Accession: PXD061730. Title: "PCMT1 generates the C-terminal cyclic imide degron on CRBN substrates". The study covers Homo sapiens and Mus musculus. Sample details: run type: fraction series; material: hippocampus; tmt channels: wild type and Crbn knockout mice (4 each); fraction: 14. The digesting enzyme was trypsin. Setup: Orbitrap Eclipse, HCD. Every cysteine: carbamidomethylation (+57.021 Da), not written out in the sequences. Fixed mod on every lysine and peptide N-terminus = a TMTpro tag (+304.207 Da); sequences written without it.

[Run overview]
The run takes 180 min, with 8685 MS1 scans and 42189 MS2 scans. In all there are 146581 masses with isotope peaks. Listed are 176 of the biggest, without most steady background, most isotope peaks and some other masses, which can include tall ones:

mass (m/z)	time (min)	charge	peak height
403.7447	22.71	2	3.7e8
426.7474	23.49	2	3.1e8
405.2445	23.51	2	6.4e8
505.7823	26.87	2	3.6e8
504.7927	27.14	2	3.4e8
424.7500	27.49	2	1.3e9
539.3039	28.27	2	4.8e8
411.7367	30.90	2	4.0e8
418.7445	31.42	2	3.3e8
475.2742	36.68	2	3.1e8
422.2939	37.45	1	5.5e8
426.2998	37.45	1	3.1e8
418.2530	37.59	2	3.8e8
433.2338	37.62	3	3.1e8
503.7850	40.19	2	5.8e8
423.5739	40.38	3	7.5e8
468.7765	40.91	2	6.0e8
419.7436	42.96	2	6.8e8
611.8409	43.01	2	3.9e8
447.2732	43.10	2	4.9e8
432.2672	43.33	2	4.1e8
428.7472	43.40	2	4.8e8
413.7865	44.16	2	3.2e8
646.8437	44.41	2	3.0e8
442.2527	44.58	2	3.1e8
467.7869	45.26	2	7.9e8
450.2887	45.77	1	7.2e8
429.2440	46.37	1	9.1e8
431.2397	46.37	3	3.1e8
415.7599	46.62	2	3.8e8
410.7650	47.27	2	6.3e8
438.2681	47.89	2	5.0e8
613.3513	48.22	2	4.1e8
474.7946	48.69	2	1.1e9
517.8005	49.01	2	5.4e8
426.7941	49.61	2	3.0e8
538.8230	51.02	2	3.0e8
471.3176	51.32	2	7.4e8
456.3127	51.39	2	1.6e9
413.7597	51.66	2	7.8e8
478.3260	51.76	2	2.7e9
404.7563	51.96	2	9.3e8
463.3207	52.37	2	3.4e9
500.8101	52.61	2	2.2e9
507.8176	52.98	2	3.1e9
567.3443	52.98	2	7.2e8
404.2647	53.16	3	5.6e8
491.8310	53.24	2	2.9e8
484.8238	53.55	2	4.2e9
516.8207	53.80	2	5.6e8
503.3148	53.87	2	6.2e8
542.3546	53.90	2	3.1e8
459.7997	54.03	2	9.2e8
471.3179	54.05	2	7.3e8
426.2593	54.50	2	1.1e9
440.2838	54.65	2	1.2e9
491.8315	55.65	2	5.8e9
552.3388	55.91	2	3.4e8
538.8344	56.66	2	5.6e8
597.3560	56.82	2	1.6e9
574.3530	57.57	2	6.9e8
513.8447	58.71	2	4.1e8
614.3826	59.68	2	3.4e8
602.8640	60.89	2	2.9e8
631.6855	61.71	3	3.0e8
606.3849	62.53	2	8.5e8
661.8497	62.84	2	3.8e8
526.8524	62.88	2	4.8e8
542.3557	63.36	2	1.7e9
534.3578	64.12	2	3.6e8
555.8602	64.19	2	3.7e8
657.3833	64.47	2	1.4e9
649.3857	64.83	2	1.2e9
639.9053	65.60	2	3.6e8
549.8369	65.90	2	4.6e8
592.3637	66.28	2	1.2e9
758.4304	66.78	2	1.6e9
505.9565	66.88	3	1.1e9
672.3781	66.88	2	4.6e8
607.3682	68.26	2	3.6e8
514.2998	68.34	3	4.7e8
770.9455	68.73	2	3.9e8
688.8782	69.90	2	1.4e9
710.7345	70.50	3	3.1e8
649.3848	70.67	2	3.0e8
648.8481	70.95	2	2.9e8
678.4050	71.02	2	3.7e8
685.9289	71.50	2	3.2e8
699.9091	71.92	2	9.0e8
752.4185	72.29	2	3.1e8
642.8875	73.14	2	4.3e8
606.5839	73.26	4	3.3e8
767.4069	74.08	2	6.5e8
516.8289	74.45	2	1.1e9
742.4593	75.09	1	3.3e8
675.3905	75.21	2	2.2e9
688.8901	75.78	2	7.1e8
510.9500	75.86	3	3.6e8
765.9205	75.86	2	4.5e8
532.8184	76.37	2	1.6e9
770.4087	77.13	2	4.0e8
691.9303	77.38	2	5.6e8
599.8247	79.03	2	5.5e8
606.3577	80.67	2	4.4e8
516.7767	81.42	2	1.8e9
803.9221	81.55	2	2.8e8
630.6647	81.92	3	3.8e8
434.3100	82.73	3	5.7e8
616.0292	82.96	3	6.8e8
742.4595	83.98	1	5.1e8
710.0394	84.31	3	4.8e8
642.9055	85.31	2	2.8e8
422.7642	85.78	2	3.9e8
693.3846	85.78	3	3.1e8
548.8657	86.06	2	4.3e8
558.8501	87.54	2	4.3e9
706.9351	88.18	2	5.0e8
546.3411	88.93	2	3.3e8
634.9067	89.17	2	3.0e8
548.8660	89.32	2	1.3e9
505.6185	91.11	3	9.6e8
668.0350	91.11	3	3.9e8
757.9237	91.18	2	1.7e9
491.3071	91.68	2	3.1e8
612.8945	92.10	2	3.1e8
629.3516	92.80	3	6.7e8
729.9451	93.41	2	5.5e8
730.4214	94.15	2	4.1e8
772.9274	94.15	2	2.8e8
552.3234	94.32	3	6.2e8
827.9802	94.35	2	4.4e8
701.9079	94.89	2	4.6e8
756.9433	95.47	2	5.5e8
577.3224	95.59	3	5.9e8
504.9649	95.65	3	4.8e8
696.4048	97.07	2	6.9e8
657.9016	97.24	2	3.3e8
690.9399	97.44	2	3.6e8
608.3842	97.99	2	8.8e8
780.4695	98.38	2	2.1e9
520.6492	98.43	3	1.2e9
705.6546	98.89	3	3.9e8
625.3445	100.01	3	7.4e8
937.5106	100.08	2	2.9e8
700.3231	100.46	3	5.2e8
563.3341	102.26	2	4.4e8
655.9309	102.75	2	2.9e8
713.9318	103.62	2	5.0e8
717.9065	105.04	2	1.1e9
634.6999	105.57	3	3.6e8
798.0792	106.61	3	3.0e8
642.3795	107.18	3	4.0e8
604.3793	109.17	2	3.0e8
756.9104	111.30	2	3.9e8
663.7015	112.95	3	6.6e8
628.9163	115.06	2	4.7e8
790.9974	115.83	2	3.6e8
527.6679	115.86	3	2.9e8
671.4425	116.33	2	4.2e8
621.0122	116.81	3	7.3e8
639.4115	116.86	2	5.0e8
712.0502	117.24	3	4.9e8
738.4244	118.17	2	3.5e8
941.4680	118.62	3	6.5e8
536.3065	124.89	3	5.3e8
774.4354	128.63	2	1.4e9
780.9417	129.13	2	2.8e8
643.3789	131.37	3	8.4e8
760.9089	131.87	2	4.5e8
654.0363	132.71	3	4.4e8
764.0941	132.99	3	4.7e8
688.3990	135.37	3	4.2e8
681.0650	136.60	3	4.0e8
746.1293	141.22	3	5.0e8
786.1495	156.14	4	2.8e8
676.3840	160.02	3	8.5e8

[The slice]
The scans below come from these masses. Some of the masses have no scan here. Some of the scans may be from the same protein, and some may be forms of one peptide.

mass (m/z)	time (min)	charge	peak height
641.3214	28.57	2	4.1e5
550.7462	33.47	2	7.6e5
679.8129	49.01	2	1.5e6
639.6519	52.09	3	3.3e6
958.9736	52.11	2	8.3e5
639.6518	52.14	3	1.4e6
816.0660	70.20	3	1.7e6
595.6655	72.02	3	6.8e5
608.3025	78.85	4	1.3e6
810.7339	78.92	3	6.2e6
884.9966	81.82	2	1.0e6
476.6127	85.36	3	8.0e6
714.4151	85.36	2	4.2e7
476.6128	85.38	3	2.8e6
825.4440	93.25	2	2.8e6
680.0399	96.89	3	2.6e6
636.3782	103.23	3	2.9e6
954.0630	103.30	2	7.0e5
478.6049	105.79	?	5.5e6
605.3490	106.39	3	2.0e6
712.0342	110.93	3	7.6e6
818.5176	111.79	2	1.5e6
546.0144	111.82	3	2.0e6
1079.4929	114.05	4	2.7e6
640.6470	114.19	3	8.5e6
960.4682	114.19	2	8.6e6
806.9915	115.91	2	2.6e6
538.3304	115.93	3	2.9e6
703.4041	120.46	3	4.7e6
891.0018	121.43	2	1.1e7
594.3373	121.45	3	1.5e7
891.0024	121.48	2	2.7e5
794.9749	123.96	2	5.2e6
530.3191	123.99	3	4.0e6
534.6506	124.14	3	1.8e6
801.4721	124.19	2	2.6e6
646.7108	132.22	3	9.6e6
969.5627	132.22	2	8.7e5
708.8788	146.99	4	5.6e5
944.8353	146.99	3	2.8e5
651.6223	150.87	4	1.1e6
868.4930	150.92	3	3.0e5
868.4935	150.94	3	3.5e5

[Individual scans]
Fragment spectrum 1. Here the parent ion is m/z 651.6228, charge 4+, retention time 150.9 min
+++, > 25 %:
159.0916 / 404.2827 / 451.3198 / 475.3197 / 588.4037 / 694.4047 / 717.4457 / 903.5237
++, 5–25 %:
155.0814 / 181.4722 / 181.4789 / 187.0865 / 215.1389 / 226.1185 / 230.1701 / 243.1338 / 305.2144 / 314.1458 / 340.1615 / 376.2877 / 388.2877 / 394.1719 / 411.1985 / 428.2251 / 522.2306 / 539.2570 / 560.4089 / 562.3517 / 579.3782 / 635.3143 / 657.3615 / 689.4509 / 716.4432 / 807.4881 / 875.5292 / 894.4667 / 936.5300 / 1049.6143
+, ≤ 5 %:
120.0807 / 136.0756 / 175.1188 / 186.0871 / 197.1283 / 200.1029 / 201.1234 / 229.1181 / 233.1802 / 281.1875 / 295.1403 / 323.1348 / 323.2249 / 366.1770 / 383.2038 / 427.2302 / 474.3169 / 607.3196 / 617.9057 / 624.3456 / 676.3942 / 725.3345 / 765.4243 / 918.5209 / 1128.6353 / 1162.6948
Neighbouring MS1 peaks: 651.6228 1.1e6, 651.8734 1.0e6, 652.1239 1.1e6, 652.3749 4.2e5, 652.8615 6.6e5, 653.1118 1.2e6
Rank 1: VAIEWPGANAQLLEIDQK
Confidence in the match: very strong, 99%
Peak annotations: 155.0814 is internal PG, 159.0916 is imm W, 186.0871 is internal AN, 200.1029 is internal AQ, 201.1234 is internal ID-CO, 215.1389 is internal IE-CO, 226.1185 is internal PGA, 229.1181 is internal ID, 243.1338 is internal IE, 305.2144 is intact tag, 314.1458 is internal NAQ, 340.1615 is internal PGAN, 376.2877 is a1, 404.2827 is b1, 411.1985 is internal PGANA, 427.2302 is internal NAQL, 451.3198 is y1, 475.3197 is b2, 539.2570 is internal PGANAQ, 560.4089 is a3, 562.3517 is y2-NH3, 579.3782 is y2, 588.4037 is b3, 676.3942 is y3-H2O, 689.4509 is a4, 694.4047 is y3, 717.4457 is b4, 765.4243 is y11-NH3^2, 807.4881 is y4, 875.5292 is a5, 903.5237 is b5, 918.5209 is y5-H2O, 936.5300 is y5, 1049.6143 is y6, 1128.6353 is b8, 1162.6948 is y7

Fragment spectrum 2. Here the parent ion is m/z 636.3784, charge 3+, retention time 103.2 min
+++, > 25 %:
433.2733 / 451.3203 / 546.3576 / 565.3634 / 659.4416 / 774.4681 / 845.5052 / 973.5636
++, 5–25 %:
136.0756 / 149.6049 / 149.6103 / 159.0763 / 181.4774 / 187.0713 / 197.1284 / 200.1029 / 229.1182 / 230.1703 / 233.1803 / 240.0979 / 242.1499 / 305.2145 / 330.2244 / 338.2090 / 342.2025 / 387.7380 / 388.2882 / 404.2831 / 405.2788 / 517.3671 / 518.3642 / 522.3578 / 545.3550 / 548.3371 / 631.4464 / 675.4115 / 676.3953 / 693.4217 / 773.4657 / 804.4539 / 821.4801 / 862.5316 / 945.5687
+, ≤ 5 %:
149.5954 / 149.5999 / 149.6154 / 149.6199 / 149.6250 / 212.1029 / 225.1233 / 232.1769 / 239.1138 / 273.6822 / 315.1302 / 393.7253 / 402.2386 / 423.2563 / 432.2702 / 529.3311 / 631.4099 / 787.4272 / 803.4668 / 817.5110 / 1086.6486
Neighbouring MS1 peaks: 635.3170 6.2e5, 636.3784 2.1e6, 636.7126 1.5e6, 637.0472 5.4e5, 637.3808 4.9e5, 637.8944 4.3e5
Rank 1: QLLDAQLQQNK
Confidence in the match: very strong, 99%
Peak annotations: 159.0763 is internal DA-CO, 187.0713 is internal DA, 200.1029 is internal AQ, 229.1182 is internal LD, 242.1499 is internal QL, 305.2145 is intact tag, 315.1302 is internal DAQ, 342.2025 is internal LLD, 405.2788 is a1, 433.2733 is b1, 451.3203 is y1, 518.3642 is a2, 529.3311 is b2-NH3, 546.3576 is b2, 548.3371 is y2-NH3, 565.3634 is y2, 631.4464 is a3, 659.4416 is b3, 675.4115 is y3-H2O, 676.3953 is y3-NH3, 693.4217 is y3, 774.4681 is b4, 803.4668 is y4-H2O, 804.4539 is y4-NH3, 817.5110 is a5, 821.4801 is y4, 845.5052 is b5, 945.5687 is a6, 973.5636 is b6, 1086.6486 is b7

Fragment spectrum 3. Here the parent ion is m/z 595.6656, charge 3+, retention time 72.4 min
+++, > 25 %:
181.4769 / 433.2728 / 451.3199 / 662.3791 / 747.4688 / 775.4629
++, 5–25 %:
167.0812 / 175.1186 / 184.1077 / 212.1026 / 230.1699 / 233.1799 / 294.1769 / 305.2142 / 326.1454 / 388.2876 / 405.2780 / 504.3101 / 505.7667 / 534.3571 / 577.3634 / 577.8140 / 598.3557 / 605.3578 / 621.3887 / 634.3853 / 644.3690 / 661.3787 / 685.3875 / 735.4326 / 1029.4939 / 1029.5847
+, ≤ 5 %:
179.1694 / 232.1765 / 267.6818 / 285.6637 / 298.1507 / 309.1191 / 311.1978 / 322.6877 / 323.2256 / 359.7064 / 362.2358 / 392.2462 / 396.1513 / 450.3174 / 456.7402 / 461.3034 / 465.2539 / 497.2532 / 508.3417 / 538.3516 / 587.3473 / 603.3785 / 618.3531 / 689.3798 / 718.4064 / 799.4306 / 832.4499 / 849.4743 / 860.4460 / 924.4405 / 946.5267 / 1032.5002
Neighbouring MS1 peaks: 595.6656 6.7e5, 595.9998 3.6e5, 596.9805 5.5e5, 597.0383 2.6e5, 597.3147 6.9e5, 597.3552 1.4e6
Rank 1: QATGLPNNSM(ox)K
Confidence in the match: very strong, 99%
Peak annotations: 184.1077 is internal PN-CO, 212.1026 is internal PN, 305.2142 is intact tag, 326.1454 is internal PNN, 405.2780 is a1, 433.2728 is b1, 451.3199 is y1, 497.2532 is y6-NH3^2, 504.3101 is b2, 505.7667 is y6^2, 534.3571 is y2-CH4SO, 577.3634 is a3, 587.3473 is b3-H2O, 598.3557 is y2, 605.3578 is b3, 621.3887 is y3-CH4SO, 634.3853 is a4, 644.3690 is b4-H2O, 662.3791 is b4, 685.3875 is y3, 735.4326 is y4-CH4SO, 747.4688 is a5, 775.4629 is b5, 799.4306 is y4, 849.4743 is y5-CH4SO, 946.5267 is y6-CH4SO

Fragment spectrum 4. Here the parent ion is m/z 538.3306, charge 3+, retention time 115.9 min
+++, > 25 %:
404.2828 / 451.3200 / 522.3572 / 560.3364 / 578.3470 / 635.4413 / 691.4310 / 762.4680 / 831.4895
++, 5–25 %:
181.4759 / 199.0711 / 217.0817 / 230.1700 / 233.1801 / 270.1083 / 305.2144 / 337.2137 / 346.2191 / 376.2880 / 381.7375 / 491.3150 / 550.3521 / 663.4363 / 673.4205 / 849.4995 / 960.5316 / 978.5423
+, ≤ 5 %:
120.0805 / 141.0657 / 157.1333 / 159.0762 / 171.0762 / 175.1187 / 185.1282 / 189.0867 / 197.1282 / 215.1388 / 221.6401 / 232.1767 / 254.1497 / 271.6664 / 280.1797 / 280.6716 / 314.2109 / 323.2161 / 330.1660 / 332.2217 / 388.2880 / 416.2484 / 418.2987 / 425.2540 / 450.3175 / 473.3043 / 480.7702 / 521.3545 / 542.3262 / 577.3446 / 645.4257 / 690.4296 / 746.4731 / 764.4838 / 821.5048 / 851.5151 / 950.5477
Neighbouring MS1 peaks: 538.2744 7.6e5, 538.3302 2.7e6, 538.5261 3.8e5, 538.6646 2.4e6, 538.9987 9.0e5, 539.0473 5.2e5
Rank 1: VSSIASELAK
Confidence in the match: very strong, 99%
Peak annotations: 141.0657 is internal AS-H2O, 157.1333 is internal IA-CO, 159.0762 is internal AS, 185.1282 is internal IA, 189.0867 is internal SE-CO, 199.0711 is internal SE-H2O, 217.0817 is internal SE, 305.2144 is intact tag, 330.1660 is internal SEL, 376.2880 is a1, 404.2828 is b1, 451.3200 is y1, 473.3043 is b2-H2O, 491.3150 is b2, 522.3572 is y2, 550.3521 is a3, 560.3364 is b3-H2O, 578.3470 is b3, 635.4413 is y3, 663.4363 is a4, 673.4205 is b4-H2O, 691.4310 is b4, 746.4731 is y4-H2O, 762.4680 is b5, 764.4838 is y4, 821.5048 is a6, 831.4895 is b6-H2O, 849.4995 is b6, 851.5151 is y5, 950.5477 is a7, 960.5316 is b7-H2O, 978.5423 is b7

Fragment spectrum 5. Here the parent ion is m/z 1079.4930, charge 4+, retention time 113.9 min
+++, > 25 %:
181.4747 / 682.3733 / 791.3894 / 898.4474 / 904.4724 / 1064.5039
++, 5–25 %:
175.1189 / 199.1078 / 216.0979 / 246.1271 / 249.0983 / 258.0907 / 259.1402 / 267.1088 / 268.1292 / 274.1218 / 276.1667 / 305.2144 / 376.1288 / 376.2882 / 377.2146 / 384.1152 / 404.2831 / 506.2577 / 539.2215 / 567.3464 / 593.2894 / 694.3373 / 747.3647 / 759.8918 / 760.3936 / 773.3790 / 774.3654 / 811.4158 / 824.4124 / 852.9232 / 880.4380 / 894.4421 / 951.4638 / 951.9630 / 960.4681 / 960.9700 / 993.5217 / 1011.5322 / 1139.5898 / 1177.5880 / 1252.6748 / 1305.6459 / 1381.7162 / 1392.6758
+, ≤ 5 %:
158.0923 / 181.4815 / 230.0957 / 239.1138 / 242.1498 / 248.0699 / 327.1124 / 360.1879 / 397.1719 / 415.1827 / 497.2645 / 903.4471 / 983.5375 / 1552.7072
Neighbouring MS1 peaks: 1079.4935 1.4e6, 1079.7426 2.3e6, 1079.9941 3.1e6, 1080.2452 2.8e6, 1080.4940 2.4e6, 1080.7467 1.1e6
Rank 1: VYDESIQLEHEGTNPCSVNNGDCSQLCLPTSETTR
Confidence in the match: very strong, 99%
Peak annotations: 158.0923 is y1-NH3, 175.1189 is y1, 199.1078 is internal PT, 216.0979 is internal TN, 230.0957 is internal PC-CO, 239.1138 is internal EH-CO, 242.1498 is internal IQ, 246.1271 is internal LC-CO, 248.0699 is internal CS, 249.0983 is internal EH-H2O, 258.0907 is internal PC, 259.1402 is y2-NH3, 267.1088 is internal EH, 274.1218 is internal LC, 276.1667 is y2, 305.2144 is intact tag, 360.1879 is y3-NH3, 376.1288 is internal CSQ, 376.2882 is a1, 377.2146 is y3, 404.2831 is b1, 415.1827 is internal PTSE, 506.2577 is y4, 567.3464 is b2, 593.2894 is y5, 682.3733 is b3, 694.3373 is y6, 759.8918 is b10^2, 760.3936 is b10^2+i, 773.3790 is y7-H2O, 774.3654 is y7-NH3, 791.3894 is y7, 811.4158 is b4, 824.4124 is b11^2, 852.9232 is b12^2, 880.4380 is b5-H2O, 894.4421 is b13-H2O^2, 898.4474 is b5, 903.4471 is b13^2, 904.4724 is y8, 951.4638 is b14-H2O^2, 951.9630 is b14-NH3^2, 960.4681 is b14^2, 960.9700 is b14^2+i, 983.5375 is a6, 993.5217 is b6-H2O, 1011.5322 is b6, 1064.5039 is y9, 1139.5898 is b7, 1177.5880 is y10, 1252.6748 is b8, 1305.6459 is y11, 1381.7162 is b9, 1392.6758 is y12, 1552.7072 is y13

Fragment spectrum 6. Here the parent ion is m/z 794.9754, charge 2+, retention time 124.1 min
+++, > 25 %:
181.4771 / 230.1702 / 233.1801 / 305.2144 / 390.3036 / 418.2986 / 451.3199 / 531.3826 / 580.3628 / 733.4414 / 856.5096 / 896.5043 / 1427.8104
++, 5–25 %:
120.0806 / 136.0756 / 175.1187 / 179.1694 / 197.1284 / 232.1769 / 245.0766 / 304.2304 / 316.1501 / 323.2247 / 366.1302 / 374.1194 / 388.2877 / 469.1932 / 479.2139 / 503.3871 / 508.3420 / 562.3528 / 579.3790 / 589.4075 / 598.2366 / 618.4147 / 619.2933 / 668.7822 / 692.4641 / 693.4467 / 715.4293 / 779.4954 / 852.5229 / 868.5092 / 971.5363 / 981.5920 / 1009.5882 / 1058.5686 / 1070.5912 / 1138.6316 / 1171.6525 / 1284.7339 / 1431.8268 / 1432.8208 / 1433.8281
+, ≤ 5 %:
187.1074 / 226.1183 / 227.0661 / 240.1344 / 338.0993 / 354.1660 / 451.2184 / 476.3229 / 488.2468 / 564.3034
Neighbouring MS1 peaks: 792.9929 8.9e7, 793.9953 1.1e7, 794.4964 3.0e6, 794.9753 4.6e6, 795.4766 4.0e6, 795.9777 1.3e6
Rank 1: LLSDYIEK
Confidence in the match: very strong, 99%
Peak annotations: 136.0756 is imm Y, 305.2144 is intact tag, 316.1501 is internal LSD, 366.1302 is internal SDY, 390.3036 is a1, 418.2986 is b1, 451.3199 is y1, 479.2139 is internal LSDY, 503.3871 is a2, 531.3826 is b2, 562.3528 is y2-H2O, 580.3628 is y2, 618.4147 is b3, 693.4467 is y3, 715.4293 is b4-H2O, 733.4414 is b4, 856.5096 is y4, 868.5092 is a5, 896.5043 is b5, 971.5363 is y5, 981.5920 is a6, 1009.5882 is b6, 1058.5686 is y6, 1138.6316 is b7, 1171.6525 is y7

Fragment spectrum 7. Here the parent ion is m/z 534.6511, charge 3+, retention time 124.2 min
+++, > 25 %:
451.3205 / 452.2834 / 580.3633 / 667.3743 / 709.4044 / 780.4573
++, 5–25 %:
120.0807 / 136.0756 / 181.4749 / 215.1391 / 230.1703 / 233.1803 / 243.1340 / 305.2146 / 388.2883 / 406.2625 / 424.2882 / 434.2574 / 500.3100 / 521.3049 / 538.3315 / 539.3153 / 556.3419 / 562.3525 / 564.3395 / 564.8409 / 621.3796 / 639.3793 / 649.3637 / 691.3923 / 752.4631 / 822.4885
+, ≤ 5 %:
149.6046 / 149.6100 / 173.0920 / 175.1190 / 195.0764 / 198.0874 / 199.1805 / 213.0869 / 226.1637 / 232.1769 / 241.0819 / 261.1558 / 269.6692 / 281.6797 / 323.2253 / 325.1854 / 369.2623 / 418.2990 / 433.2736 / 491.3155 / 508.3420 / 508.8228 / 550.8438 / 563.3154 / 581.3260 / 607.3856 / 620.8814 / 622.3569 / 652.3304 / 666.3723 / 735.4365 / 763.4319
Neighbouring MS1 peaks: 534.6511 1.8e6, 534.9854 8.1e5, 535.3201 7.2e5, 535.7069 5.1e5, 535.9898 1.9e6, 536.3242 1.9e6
Rank 1: FSQLLEEK
Confidence in the match: very strong, 99%
Peak annotations: 120.0807 is imm F, 215.1391 is internal LE-CO, 226.1637 is y1^2, 243.1340 is internal LE, 281.6797 is y2-H2O^2, 305.2146 is intact tag, 424.2882 is a1, 451.3205 is y1, 452.2834 is b1, 521.3049 is b2-H2O, 539.3153 is b2, 562.3525 is y2-H2O, 580.3633 is y2, 639.3793 is a3, 649.3637 is b3-H2O, 667.3743 is b3, 691.3923 is y3-H2O, 709.4044 is y3, 752.4631 is a4, 763.4319 is b4-NH3, 780.4573 is b4, 822.4885 is y4

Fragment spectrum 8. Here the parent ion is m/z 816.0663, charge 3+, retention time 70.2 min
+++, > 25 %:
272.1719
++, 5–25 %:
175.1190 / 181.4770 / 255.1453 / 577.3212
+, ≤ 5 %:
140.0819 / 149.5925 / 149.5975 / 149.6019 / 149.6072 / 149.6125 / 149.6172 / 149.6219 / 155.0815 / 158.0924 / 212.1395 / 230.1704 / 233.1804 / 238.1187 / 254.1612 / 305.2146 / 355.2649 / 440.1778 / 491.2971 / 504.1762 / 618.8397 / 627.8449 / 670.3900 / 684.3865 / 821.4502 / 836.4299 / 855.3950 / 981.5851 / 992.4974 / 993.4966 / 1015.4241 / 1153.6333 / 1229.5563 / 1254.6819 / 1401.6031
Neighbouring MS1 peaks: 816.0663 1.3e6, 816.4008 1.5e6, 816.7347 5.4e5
Rank 1: KEDGDTICSGPGM(ox)SDPR
Confidence in the match: strong, 90%
Peak annotations: 155.0815 is internal GP, 158.0924 is y1-NH3, 175.1190 is y1, 254.1612 is y2-H2O, 255.1453 is y2-NH3, 272.1719 is y2, 305.2146 is intact tag, 491.2971 is b3^2, 504.1762 is internal PGM(ox)SD, 577.3212 is b5^2, 618.8397 is b6-H2O^2, 627.8449 is b6^2, 684.3865 is b7^2, 836.4299 is b10^2, 855.3950 is y9-CH4SO, 981.5851 is b3, 1015.4241 is y10-CH4SO, 1153.6333 is b5, 1229.5563 is y12-CH4SO, 1254.6819 is b6, 1401.6031 is y14-CH4SO

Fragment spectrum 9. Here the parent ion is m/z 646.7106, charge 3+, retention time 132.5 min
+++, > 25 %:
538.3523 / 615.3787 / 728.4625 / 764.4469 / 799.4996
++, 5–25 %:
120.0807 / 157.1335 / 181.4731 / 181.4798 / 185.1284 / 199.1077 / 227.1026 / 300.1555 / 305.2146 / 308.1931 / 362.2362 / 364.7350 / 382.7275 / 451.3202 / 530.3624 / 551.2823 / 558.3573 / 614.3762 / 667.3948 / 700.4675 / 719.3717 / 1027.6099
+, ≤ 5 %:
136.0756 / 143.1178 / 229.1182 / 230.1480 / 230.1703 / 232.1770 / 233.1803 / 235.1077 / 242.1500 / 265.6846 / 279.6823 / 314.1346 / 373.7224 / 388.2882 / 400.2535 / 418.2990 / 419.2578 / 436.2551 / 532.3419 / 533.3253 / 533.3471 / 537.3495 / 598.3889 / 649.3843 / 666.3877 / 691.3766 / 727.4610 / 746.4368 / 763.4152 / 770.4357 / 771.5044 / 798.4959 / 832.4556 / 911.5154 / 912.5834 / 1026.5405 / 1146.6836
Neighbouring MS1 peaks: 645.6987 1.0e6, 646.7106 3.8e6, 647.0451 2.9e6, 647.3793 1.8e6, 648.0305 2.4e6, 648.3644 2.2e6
Rank 1: GPVGLAIDFPESK
Confidence in the match: very strong, 99%
Peak annotations: 120.0807 is imm F, 157.1335 is internal LA-CO, 185.1284 is internal LA, 199.1077 is internal PE-CO, 227.1026 is internal PE, 229.1182 is internal ID, 242.1500 is internal GLA, 300.1555 is internal AID, 305.2146 is intact tag, 314.1346 is internal PES, 362.2362 is b1, 373.7224 is y4-H2O^2, 382.7275 is y4^2, 451.3202 is y1, 530.3624 is a3, 538.3523 is y2, 558.3573 is b3, 615.3787 is b4, 649.3843 is y3-H2O, 667.3948 is y3, 700.4675 is a5, 728.4625 is b5, 746.4368 is y4-H2O, 764.4469 is y4, 771.5044 is a6, 799.4996 is b6, 911.5154 is y5, 912.5834 is b7, 1026.5405 is y6, 1027.6099 is b8

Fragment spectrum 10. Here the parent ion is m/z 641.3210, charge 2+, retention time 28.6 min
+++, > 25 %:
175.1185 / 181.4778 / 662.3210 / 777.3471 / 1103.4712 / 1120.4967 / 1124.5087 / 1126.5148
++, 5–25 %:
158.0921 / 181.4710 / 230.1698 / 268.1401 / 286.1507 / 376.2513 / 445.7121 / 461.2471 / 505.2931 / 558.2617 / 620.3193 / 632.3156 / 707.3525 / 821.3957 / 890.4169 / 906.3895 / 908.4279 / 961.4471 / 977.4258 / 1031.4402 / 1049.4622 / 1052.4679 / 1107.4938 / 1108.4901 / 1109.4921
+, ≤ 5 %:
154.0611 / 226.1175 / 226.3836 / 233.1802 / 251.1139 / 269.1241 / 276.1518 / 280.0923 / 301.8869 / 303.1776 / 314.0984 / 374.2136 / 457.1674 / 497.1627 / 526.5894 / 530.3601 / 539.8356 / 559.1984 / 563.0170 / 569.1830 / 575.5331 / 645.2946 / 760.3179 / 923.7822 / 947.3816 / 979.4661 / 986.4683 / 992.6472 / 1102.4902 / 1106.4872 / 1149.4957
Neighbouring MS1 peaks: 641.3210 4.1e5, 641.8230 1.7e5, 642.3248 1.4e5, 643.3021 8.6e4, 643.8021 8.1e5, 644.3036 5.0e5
Rank 1: AEDSNSAQR
Confidence in the match: very strong, 99%
Peak annotations: 158.0921 is y1-NH3, 175.1185 is y1, 286.1507 is y2-NH3, 303.1776 is y2, 374.2136 is y3, 376.2513 is b1, 461.2471 is y4, 505.2931 is b2, 558.2617 is y5-NH3, 620.3193 is b3, 632.3156 is precursor-H2O^2, 645.2946 is y6-NH3, 662.3210 is y6, 707.3525 is b4, 760.3179 is y7-NH3, 777.3471 is y7, 821.3957 is b5, 890.4169 is b6-H2O, 906.3895 is y8, 908.4279 is b6, 961.4471 is b7-H2O, 979.4661 is b7

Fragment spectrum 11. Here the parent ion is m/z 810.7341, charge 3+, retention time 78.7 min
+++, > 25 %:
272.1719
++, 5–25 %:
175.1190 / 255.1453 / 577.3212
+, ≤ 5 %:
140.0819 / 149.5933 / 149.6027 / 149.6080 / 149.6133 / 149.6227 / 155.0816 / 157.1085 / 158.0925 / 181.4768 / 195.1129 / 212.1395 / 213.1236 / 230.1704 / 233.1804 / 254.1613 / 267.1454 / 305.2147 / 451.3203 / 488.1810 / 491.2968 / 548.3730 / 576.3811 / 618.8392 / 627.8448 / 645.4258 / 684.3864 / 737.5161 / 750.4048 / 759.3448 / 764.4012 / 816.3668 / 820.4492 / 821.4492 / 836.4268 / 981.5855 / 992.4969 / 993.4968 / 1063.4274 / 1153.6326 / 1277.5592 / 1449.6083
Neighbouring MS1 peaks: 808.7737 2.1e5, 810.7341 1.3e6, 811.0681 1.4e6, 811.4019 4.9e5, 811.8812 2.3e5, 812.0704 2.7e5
Compared with scan 8, this peptide measures about 16.00 Da lighter. Recurring here: that scan's b3^2, b5, b5^2, b6^2, b7^2, b10^2, y1 and y2.
Rank 1: KEDGDTICSGPGMSDPR
Confidence in the match: very strong, 99%
Peak annotations: 155.0816 is internal GP, 157.1085 is y1-H2O, 158.0925 is y1-NH3, 175.1190 is y1, 254.1613 is y2-H2O, 255.1453 is y2-NH3, 272.1719 is y2, 305.2147 is intact tag, 488.1810 is internal PGMSD, 491.2968 is b3^2, 577.3212 is b5^2, 618.8392 is b6-H2O^2, 627.8448 is b6^2, 684.3864 is b7^2, 737.5161 is b1, 759.3448 is y7, 764.4012 is b8^2, 816.3668 is y8, 836.4268 is b10^2, 981.5855 is b3, 1063.4274 is y10, 1153.6326 is b5, 1277.5592 is y12, 1449.6083 is y14

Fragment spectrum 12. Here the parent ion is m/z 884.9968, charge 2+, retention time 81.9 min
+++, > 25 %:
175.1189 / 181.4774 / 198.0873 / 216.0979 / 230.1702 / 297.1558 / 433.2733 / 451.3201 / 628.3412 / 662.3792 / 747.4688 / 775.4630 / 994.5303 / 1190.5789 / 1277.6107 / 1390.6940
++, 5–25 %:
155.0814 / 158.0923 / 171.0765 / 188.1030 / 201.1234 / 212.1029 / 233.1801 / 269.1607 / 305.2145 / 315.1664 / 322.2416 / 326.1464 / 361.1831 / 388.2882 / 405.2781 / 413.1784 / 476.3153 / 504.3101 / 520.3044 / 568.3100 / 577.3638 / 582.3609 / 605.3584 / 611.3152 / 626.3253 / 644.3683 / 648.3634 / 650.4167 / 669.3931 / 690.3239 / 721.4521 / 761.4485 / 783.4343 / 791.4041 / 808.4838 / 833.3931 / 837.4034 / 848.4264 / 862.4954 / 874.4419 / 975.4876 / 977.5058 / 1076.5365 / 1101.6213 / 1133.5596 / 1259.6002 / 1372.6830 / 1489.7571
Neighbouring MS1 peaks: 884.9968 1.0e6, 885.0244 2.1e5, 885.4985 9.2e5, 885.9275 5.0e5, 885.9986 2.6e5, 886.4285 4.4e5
Compared with scan 3, this peptide measures about 16.00 Da lighter. The peaks in common include scan 3's b1, b2, b3, b4, b5 and y1. Moved by the same mass: that scan's y2 to 582.3609, y3 to 669.3931, y4 to 783.4343.
Rank 1: QATGLPNNSMK
Confidence in the match: very strong, 99%
Peak annotations: 305.2145 is intact tag, 326.1464 is internal PNN, 405.2781 is a1, 413.1784 is internal PNNS, 433.2733 is b1, 451.3201 is y1, 476.3153 is a2, 504.3101 is b2, 577.3638 is a3, 582.3609 is y2, 605.3584 is b3, 644.3683 is b4-H2O, 662.3792 is b4, 669.3931 is y3, 747.4688 is a5, 775.4630 is b5, 783.4343 is y4, 977.5058 is y6-NH3, 994.5303 is y6

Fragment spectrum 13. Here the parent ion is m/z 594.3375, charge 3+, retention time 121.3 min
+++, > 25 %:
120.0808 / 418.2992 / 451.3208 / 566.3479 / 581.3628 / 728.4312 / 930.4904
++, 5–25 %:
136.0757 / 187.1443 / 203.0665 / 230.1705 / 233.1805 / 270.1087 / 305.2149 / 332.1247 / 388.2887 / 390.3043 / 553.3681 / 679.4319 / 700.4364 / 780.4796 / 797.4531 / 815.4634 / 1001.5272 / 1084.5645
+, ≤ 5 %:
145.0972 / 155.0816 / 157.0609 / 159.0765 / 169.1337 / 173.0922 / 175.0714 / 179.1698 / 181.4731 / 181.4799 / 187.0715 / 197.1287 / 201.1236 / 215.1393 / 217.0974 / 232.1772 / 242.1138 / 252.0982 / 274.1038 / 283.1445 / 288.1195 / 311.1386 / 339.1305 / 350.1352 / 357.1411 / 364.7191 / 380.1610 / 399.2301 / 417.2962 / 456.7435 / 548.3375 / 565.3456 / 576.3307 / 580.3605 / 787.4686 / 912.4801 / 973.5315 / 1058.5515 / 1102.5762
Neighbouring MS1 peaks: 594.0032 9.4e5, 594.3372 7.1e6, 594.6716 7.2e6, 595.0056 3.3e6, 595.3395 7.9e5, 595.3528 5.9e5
Rank 1: LYFSDATLDK
Confidence in the match: very strong, 99%
Peak annotations: 120.0808 is imm F, 136.0757 is imm Y, 145.0972 is internal AT-CO, 155.0816 is internal AT-H2O, 159.0765 is internal DA-CO, 173.0922 is internal AT, 175.0714 is internal SD-CO, 187.0715 is internal DA, 187.1443 is internal TL-CO, 197.1287 is internal TL-H2O, 203.0665 is internal SD, 215.1393 is internal TL, 270.1087 is internal DAT-H2O, 274.1038 is internal SDA, 283.1445 is internal YF-CO, 288.1195 is internal DAT, 305.2149 is intact tag, 311.1386 is internal YF, 332.1247 is internal FSD-H2O, 350.1352 is internal FSD, 390.3043 is a1, 418.2992 is b1, 451.3208 is y1, 548.3375 is y2-H2O, 553.3681 is a2, 566.3479 is y2, 581.3628 is b2, 679.4319 is y3, 700.4364 is a3, 728.4312 is b3, 780.4796 is y4, 787.4686 is a4, 797.4531 is b4-H2O, 815.4634 is b4, 912.4801 is b5-H2O, 930.4904 is b5, 973.5315 is a6, 1001.5272 is b6, 1084.5645 is b7-H2O, 1102.5762 is b7

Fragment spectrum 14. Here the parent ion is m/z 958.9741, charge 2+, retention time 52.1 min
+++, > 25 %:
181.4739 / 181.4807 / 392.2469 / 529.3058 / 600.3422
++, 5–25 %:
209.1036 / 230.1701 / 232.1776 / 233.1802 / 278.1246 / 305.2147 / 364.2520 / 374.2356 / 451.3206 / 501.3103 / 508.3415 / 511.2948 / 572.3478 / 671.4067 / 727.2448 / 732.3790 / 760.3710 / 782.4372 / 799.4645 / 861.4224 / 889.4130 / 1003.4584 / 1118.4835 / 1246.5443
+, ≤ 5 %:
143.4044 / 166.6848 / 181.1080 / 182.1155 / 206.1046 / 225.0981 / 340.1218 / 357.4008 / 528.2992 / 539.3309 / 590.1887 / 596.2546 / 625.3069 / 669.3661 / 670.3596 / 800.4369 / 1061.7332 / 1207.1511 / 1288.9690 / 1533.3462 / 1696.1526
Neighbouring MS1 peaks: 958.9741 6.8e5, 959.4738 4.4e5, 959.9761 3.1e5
Rank 1: SHACENDQYGK
Confidence in the match: very strong, 99%
Peak annotations: 181.1080 is internal HA-CO, 209.1036 is internal HA, 305.2147 is intact tag, 364.2520 is a1, 392.2469 is b1, 451.3206 is y1, 501.3103 is a2, 508.3415 is y2, 511.2948 is b2-H2O, 529.3058 is b2, 572.3478 is a3, 600.3422 is b3, 671.4067 is y3, 732.3790 is a4, 760.3710 is b4, 782.4372 is y4-NH3, 799.4645 is y4, 861.4224 is a5, 889.4130 is b5, 1003.4584 is b6, 1118.4835 is b7, 1246.5443 is b8

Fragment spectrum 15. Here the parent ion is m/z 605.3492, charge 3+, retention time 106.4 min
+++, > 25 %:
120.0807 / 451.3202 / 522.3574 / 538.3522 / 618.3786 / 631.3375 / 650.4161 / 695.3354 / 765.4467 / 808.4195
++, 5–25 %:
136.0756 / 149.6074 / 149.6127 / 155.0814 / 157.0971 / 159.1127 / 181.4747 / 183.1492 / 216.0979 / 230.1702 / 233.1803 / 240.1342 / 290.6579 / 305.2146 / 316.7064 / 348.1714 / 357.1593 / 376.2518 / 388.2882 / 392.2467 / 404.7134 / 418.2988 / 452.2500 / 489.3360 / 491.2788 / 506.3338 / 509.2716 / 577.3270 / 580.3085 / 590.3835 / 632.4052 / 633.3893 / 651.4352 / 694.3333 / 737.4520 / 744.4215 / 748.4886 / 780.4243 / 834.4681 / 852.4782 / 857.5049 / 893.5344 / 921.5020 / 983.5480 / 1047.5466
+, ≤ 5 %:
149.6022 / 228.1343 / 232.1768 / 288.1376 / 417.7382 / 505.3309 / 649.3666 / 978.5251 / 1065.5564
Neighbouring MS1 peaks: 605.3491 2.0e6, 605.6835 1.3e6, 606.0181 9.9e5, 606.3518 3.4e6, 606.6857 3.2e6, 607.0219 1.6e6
Rank 1: M(ox)GADLLGSVQAK
Confidence in the match: very strong, 99%
Peak annotations: 228.1343 is internal VQ, 305.2146 is intact tag, 451.3202 is y1, 452.2500 is b1, 505.3309 is y2-NH3, 509.2716 is b2, 522.3574 is y2, 580.3085 is b3, 631.3375 is b4-CH4SO, 632.4052 is y3-H2O, 633.3893 is y3-NH3, 650.4161 is y3, 695.3354 is b4, 744.4215 is b5-CH4SO, 780.4243 is a5, 808.4195 is b5, 857.5049 is b6-CH4SO, 893.5344 is y6, 921.5020 is b6, 978.5251 is b7, 1047.5466 is b8-H2O, 1065.5564 is b8

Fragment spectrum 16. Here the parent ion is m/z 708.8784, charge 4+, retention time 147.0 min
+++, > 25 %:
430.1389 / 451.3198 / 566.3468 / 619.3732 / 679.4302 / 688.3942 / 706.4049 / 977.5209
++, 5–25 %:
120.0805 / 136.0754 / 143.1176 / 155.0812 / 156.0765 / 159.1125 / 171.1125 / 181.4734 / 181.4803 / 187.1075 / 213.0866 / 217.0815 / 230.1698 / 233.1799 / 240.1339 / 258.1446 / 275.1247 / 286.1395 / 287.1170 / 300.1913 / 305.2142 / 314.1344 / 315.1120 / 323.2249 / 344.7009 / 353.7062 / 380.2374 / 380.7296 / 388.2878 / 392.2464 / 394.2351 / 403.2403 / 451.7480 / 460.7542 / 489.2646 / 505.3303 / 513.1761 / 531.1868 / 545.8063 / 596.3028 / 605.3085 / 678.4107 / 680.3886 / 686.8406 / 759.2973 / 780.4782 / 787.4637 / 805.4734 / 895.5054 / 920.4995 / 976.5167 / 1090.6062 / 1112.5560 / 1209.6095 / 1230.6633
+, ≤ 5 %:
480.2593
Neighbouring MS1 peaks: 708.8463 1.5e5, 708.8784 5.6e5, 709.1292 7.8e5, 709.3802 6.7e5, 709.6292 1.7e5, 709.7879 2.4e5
Rank 1: SINSVDGLASVLYPGCDTLDK
Confidence in the match: very strong, 99%
Peak annotations: 136.0754 is imm Y, 143.1176 is internal GL-CO, 155.0812 is internal PG, 159.1125 is internal SV-CO, 171.1125 is internal GL, 187.1075 is internal SV, 217.0815 is internal DT, 240.1339 is internal ASV-H2O, 258.1446 is internal ASV, 286.1395 is internal DGL, 300.1913 is internal SVL, 305.2142 is intact tag, 315.1120 is internal PGC, 392.2464 is b1, 430.1389 is internal PGCD, 451.3198 is y1, 505.3303 is b2, 531.1868 is internal PGCDT, 566.3468 is y2, 596.3028 is y8-H2O^2, 605.3085 is y8^2, 619.3732 is b3, 678.4107 is a4, 679.4302 is y3, 686.8406 is y9^2, 688.3942 is b4-H2O, 706.4049 is b4, 780.4782 is y4, 787.4637 is b5-H2O, 805.4734 is b5, 895.5054 is y5, 920.4995 is b6, 977.5209 is b7, 1090.6062 is b8, 1112.5560 is y7, 1209.6095 is y8, 1230.6633 is b10-H2O

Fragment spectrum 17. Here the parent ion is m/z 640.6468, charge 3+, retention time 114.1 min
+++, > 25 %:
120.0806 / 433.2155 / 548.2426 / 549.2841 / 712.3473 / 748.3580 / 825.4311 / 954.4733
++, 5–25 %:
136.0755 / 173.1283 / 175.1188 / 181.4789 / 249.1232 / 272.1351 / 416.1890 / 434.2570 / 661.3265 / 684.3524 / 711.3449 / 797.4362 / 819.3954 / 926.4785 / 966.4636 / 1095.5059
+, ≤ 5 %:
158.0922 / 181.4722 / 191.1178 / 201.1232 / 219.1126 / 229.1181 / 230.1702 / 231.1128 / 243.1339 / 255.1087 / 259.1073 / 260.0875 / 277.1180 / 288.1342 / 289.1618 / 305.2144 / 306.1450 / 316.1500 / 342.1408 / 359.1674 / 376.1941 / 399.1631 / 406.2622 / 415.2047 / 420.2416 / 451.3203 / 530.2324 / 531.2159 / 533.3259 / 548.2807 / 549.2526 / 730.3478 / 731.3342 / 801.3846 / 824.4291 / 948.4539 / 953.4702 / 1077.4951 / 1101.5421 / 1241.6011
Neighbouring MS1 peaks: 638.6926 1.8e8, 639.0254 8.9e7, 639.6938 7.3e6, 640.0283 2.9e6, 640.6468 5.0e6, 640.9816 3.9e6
Rank 1: EDYIEFASLDGSNR
Confidence in the match: very strong, 99%
Peak annotations: 120.0806 is imm F, 136.0755 is imm Y, 158.0922 is y1-NH3, 173.1283 is internal SL-CO, 175.1188 is y1, 191.1178 is internal FA-CO, 201.1232 is internal SL, 219.1126 is internal FA, 229.1181 is internal LD, 243.1339 is internal IE, 249.1232 is internal EF-CO, 259.1073 is internal EF-H2O, 260.0875 is internal DGS, 272.1351 is y2-NH3, 277.1180 is internal EF, 288.1342 is internal FAS-H2O, 289.1618 is y2, 305.2144 is intact tag, 306.1450 is internal FAS, 316.1500 is internal SLD, 359.1674 is y3-NH3, 376.1941 is y3, 406.2622 is a1, 415.2047 is y4-H2O, 416.1890 is y4-NH3, 433.2155 is y4, 434.2570 is b1, 530.2324 is y5-H2O, 531.2159 is y5-NH3, 548.2426 is y5, 549.2841 is b2, 661.3265 is y6, 684.3524 is a3, 712.3473 is b3, 730.3478 is y7-H2O, 731.3342 is y7-NH3, 748.3580 is y7, 797.4362 is a4, 801.3846 is y8-H2O, 819.3954 is y8, 825.4311 is b4, 926.4785 is a5, 948.4539 is y9-H2O, 954.4733 is b5, 966.4636 is y9, 1077.4951 is y10-H2O, 1095.5059 is y10, 1101.5421 is b6, 1241.6011 is b8-H2O

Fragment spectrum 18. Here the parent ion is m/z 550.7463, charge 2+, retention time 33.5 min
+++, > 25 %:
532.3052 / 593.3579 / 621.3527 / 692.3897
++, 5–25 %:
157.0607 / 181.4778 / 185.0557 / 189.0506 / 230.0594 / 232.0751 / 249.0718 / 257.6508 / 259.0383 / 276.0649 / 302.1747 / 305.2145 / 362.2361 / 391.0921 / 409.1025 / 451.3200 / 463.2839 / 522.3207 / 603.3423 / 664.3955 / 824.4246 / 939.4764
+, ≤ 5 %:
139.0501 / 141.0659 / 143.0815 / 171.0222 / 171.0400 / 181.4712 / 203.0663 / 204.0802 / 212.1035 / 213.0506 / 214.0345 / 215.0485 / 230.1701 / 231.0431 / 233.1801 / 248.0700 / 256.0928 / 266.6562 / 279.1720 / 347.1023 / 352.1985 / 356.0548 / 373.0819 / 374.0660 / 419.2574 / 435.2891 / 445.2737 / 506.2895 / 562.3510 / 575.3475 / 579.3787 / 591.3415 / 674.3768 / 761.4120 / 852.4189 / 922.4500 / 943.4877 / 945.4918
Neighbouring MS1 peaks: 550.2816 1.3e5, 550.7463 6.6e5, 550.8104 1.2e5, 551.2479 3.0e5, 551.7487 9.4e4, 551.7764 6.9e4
Rank 1: GTSAACDD
Confidence in the match: strong, 95%
Peak annotations: 143.0815 is internal AA, 204.0802 is internal AC-CO, 232.0751 is internal AC, 248.0700 is internal CD-CO, 249.0718 is y2, 276.0649 is internal CD, 305.2145 is intact tag, 347.1023 is internal ACD, 362.2361 is b1, 391.0921 is y3-H2O, 409.1025 is y3, 435.2891 is a2, 445.2737 is b2-H2O, 463.2839 is b2, 522.3207 is a3, 532.3052 is b3-H2O, 593.3579 is a4, 603.3423 is b4-H2O, 621.3527 is b4, 664.3955 is a5, 674.3768 is b5-H2O, 692.3897 is b5, 824.4246 is a6, 852.4189 is b6

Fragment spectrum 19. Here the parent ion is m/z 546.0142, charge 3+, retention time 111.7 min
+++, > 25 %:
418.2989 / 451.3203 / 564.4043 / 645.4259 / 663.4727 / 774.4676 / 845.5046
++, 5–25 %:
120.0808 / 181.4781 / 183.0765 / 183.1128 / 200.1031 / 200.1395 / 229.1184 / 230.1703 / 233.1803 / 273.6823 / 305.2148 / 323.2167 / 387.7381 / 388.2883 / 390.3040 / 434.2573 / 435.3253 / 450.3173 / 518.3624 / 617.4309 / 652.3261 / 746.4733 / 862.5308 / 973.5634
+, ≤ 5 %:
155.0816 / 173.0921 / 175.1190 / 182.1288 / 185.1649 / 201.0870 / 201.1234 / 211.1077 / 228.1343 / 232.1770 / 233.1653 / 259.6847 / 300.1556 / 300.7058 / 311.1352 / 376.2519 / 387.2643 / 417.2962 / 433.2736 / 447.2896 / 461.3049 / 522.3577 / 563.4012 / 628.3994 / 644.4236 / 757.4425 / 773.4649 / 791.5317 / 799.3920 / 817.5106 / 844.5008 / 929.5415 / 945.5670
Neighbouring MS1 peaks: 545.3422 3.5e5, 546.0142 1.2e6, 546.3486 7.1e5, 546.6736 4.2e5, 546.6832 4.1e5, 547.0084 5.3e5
Rank 1: LQVEAQVLK
Confidence in the match: very strong, 99%
Peak annotations: 173.0921 is internal EA-CO, 183.0765 is internal EA-H2O, 200.1031 is internal AQ, 200.1395 is internal QV-CO, 201.0870 is internal EA, 201.1234 is internal VE-CO, 211.1077 is internal VE-H2O, 228.1343 is internal QV, 229.1184 is internal VE, 300.1556 is internal VEA, 305.2148 is intact tag, 390.3040 is a1, 418.2989 is b1, 451.3203 is y1, 518.3624 is a2, 564.4043 is y2, 617.4309 is a3, 628.3994 is b3-NH3, 645.4259 is b3, 663.4727 is y3, 746.4733 is a4, 757.4425 is b4-NH3, 774.4676 is b4, 791.5317 is y4, 817.5106 is a5, 845.5046 is b5, 945.5670 is a6, 973.5634 is b6

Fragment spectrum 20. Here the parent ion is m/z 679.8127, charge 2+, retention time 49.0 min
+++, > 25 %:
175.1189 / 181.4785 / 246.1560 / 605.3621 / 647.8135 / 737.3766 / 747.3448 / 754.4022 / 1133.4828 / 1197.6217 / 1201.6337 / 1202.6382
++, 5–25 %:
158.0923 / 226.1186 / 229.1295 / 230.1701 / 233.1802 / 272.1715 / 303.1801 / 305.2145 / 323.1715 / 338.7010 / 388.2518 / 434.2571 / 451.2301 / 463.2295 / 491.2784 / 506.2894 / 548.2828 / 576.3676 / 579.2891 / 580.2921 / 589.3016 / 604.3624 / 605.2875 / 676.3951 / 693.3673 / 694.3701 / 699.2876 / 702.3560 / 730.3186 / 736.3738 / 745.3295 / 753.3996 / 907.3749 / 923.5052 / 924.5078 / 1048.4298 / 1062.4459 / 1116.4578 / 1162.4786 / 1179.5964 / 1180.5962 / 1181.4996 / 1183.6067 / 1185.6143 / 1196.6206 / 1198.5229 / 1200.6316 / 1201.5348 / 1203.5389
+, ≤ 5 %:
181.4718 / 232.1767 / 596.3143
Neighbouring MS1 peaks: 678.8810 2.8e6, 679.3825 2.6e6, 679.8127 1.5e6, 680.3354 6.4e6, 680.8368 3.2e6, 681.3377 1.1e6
Rank 1: M(ox)CPGMSEAR
Confidence in the match: strong, 90%
Peak annotations: 158.0923 is y1-NH3, 175.1189 is y1, 229.1295 is y2-NH3, 246.1560 is y2, 305.2145 is intact tag, 548.2828 is b2-CH4SO, 647.8135 is precursor-CH4SO^2, 702.3560 is b4-CH4SO, 730.3186 is y7-NH3, 747.3448 is y7, 907.3749 is y8

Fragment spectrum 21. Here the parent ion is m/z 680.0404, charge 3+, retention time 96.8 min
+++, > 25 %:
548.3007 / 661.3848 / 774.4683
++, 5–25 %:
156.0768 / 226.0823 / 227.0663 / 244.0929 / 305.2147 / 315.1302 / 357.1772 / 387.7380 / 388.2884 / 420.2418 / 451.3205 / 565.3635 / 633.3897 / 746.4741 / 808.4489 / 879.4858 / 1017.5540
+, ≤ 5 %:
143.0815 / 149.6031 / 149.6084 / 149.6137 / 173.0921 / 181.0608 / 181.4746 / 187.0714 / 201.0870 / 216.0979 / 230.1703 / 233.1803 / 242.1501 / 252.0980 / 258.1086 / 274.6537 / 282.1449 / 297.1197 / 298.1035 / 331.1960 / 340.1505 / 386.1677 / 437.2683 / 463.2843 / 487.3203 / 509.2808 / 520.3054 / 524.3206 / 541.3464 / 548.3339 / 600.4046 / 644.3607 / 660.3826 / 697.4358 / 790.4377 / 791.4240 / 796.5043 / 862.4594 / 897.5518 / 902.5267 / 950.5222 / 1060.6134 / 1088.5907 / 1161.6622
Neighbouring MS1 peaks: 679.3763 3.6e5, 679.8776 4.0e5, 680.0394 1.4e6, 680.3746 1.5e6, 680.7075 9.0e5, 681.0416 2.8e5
Rank 1: DQLIQDAAAENNK
Confidence in the match: very strong, 99%
Peak annotations: 143.0815 is internal AA, 173.0921 is internal AE-CO, 187.0714 is internal DA, 201.0870 is internal AE, 216.0979 is internal QD-CO, 242.1501 is internal QL, 244.0929 is internal QD, 258.1086 is internal DAA, 305.2147 is intact tag, 315.1302 is internal QDA, 357.1772 is internal IQD, 386.1677 is internal QDAA, 420.2418 is b1, 451.3205 is y1, 520.3054 is a2, 548.3007 is b2, 548.3339 is y2-NH3, 565.3635 is y2, 633.3897 is a3, 644.3607 is b3-NH3, 661.3848 is b3, 746.4741 is a4, 774.4683 is b4, 790.4377 is y4-H2O, 791.4240 is y4-NH3, 808.4489 is y4, 862.4594 is y5-NH3, 879.4858 is y5, 902.5267 is b5, 950.5222 is y6, 1017.5540 is b6, 1088.5907 is b7

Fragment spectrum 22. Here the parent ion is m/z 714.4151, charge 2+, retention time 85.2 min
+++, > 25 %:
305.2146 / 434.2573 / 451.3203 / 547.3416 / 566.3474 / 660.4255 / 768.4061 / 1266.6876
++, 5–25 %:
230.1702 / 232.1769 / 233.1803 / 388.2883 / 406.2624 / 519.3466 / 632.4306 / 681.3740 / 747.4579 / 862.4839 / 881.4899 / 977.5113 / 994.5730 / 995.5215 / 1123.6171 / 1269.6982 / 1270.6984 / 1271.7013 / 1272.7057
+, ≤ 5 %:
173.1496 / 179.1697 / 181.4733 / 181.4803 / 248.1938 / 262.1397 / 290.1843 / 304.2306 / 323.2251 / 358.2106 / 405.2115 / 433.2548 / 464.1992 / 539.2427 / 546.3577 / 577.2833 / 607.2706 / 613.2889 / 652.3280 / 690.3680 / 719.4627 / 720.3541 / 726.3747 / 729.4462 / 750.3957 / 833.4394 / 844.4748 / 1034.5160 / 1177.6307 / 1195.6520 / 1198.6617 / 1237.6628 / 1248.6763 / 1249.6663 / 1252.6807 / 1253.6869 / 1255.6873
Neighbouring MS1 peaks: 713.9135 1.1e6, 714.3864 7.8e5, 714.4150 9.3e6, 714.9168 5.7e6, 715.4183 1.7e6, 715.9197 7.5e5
Rank 1: EILSDDK
Confidence in the match: very strong, 99%
Peak annotations: 305.2146 is intact tag, 406.2624 is a1, 434.2573 is b1, 451.3203 is y1, 519.3466 is a2, 547.3416 is b2, 566.3474 is y2, 632.4306 is a3, 660.4255 is b3, 681.3740 is y3, 719.4627 is a4, 729.4462 is b4-H2O, 747.4579 is b4, 750.3957 is y4-H2O, 768.4061 is y4, 844.4748 is b5-H2O, 862.4839 is b5, 881.4899 is y5, 977.5113 is b6, 994.5730 is y6

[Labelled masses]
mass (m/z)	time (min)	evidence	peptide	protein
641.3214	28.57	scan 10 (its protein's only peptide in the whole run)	AEDSNSAQR	Fgd5 (rests on one peptide)
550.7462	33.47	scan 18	GTSAACDD	Pitpnb
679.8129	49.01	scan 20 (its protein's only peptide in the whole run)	M(ox)CPGMSEAR	Mrgprf (rests on one peptide)
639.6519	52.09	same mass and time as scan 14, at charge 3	SHACENDQYGK	Lrp1
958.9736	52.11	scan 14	SHACENDQYGK	Lrp1
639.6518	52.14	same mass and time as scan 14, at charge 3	SHACENDQYGK	Lrp1
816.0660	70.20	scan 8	KEDGDTICSGPGM(ox)SDPR	Clasp2
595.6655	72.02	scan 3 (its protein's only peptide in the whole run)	QATGLPNNSM(ox)K	Arhgap12 (rests on one peptide)
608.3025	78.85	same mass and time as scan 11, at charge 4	KEDGDTICSGPGMSDPR	Clasp2
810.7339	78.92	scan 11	KEDGDTICSGPGMSDPR	Clasp2
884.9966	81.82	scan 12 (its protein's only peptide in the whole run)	QATGLPNNSMK	Arhgap12 (rests on one peptide)
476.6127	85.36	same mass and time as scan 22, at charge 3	EILSDDK	Clasp2 (or a close relative)
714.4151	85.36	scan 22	EILSDDK	Clasp2 (or a close relative)
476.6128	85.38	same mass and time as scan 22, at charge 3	EILSDDK	Clasp2 (or a close relative)
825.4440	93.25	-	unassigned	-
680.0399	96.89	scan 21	DQLIQDAAAENNK	Golgb1
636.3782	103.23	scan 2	QLLDAQLQQNK	Golgb1
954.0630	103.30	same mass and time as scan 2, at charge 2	QLLDAQLQQNK	Golgb1
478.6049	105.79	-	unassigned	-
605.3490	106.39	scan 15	M(ox)GADLLGSVQAK	Clasp2 (or a close relative)
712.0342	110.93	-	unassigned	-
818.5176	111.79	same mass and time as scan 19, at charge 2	LQVEAQVLK	Golgb1
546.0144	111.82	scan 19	LQVEAQVLK	Golgb1
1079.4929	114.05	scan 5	VYDESIQLEHEGTNPCSVNNGDCSQLCLPTSETTR	Lrp1
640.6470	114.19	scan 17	EDYIEFASLDGSNR	Lrp1
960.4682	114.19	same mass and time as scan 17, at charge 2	EDYIEFASLDGSNR	Lrp1
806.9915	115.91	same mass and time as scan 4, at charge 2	VSSIASELAK	Golgb1
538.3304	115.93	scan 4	VSSIASELAK	Golgb1
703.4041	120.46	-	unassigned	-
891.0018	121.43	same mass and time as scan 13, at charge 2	LYFSDATLDK	Lrp1
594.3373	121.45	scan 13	LYFSDATLDK	Lrp1
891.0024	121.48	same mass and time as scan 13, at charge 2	LYFSDATLDK	Lrp1
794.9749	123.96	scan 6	LLSDYIEK	Ccm2
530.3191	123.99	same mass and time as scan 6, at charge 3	LLSDYIEK	Ccm2
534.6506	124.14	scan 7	FSQLLEEK	Golgb1
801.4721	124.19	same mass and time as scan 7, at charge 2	FSQLLEEK	Golgb1
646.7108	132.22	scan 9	GPVGLAIDFPESK	Lrp1
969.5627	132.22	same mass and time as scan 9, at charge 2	GPVGLAIDFPESK	Lrp1
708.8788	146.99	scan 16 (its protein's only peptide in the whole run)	SINSVDGLASVLYPGCDTLDK	Acsl3 (rests on one peptide)
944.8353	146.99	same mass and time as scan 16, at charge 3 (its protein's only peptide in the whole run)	SINSVDGLASVLYPGCDTLDK	Acsl3 (rests on one peptide)
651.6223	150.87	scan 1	VAIEWPGANAQLLEIDQK	Elmo2
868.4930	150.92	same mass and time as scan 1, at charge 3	VAIEWPGANAQLLEIDQK	Elmo2
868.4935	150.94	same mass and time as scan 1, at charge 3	VAIEWPGANAQLLEIDQK	Elmo2

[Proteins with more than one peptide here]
- Scans 2, 4, 7, 19 and 21: 5 peptides of Golgb1 protein (Golgb1, B2RWW2). These scans cover residues 1314-1323, 1749-1757, 2483-2495, 2541-2551 and 3034-3041 of its 3238 residues.
- Scans 5, 9, 13, 14 and 17: 5 peptides of Prolow-density lipoprotein receptor-related protein 1 (Lrp1, Q91ZX7). These scans cover residues 476-486, 1744-1756, 1836-1870, 2392-2401 and 3211-3224 of its 4545 residues.
- Scans 8, 11, 15 and 22: 3 peptides of CLIP-associating protein 2 (Clasp2, Q8BRT1). These scans cover residues 103-109, 737-748 and 961-977 of its 1286 residues. 2 of the peptides could also come from a close relative.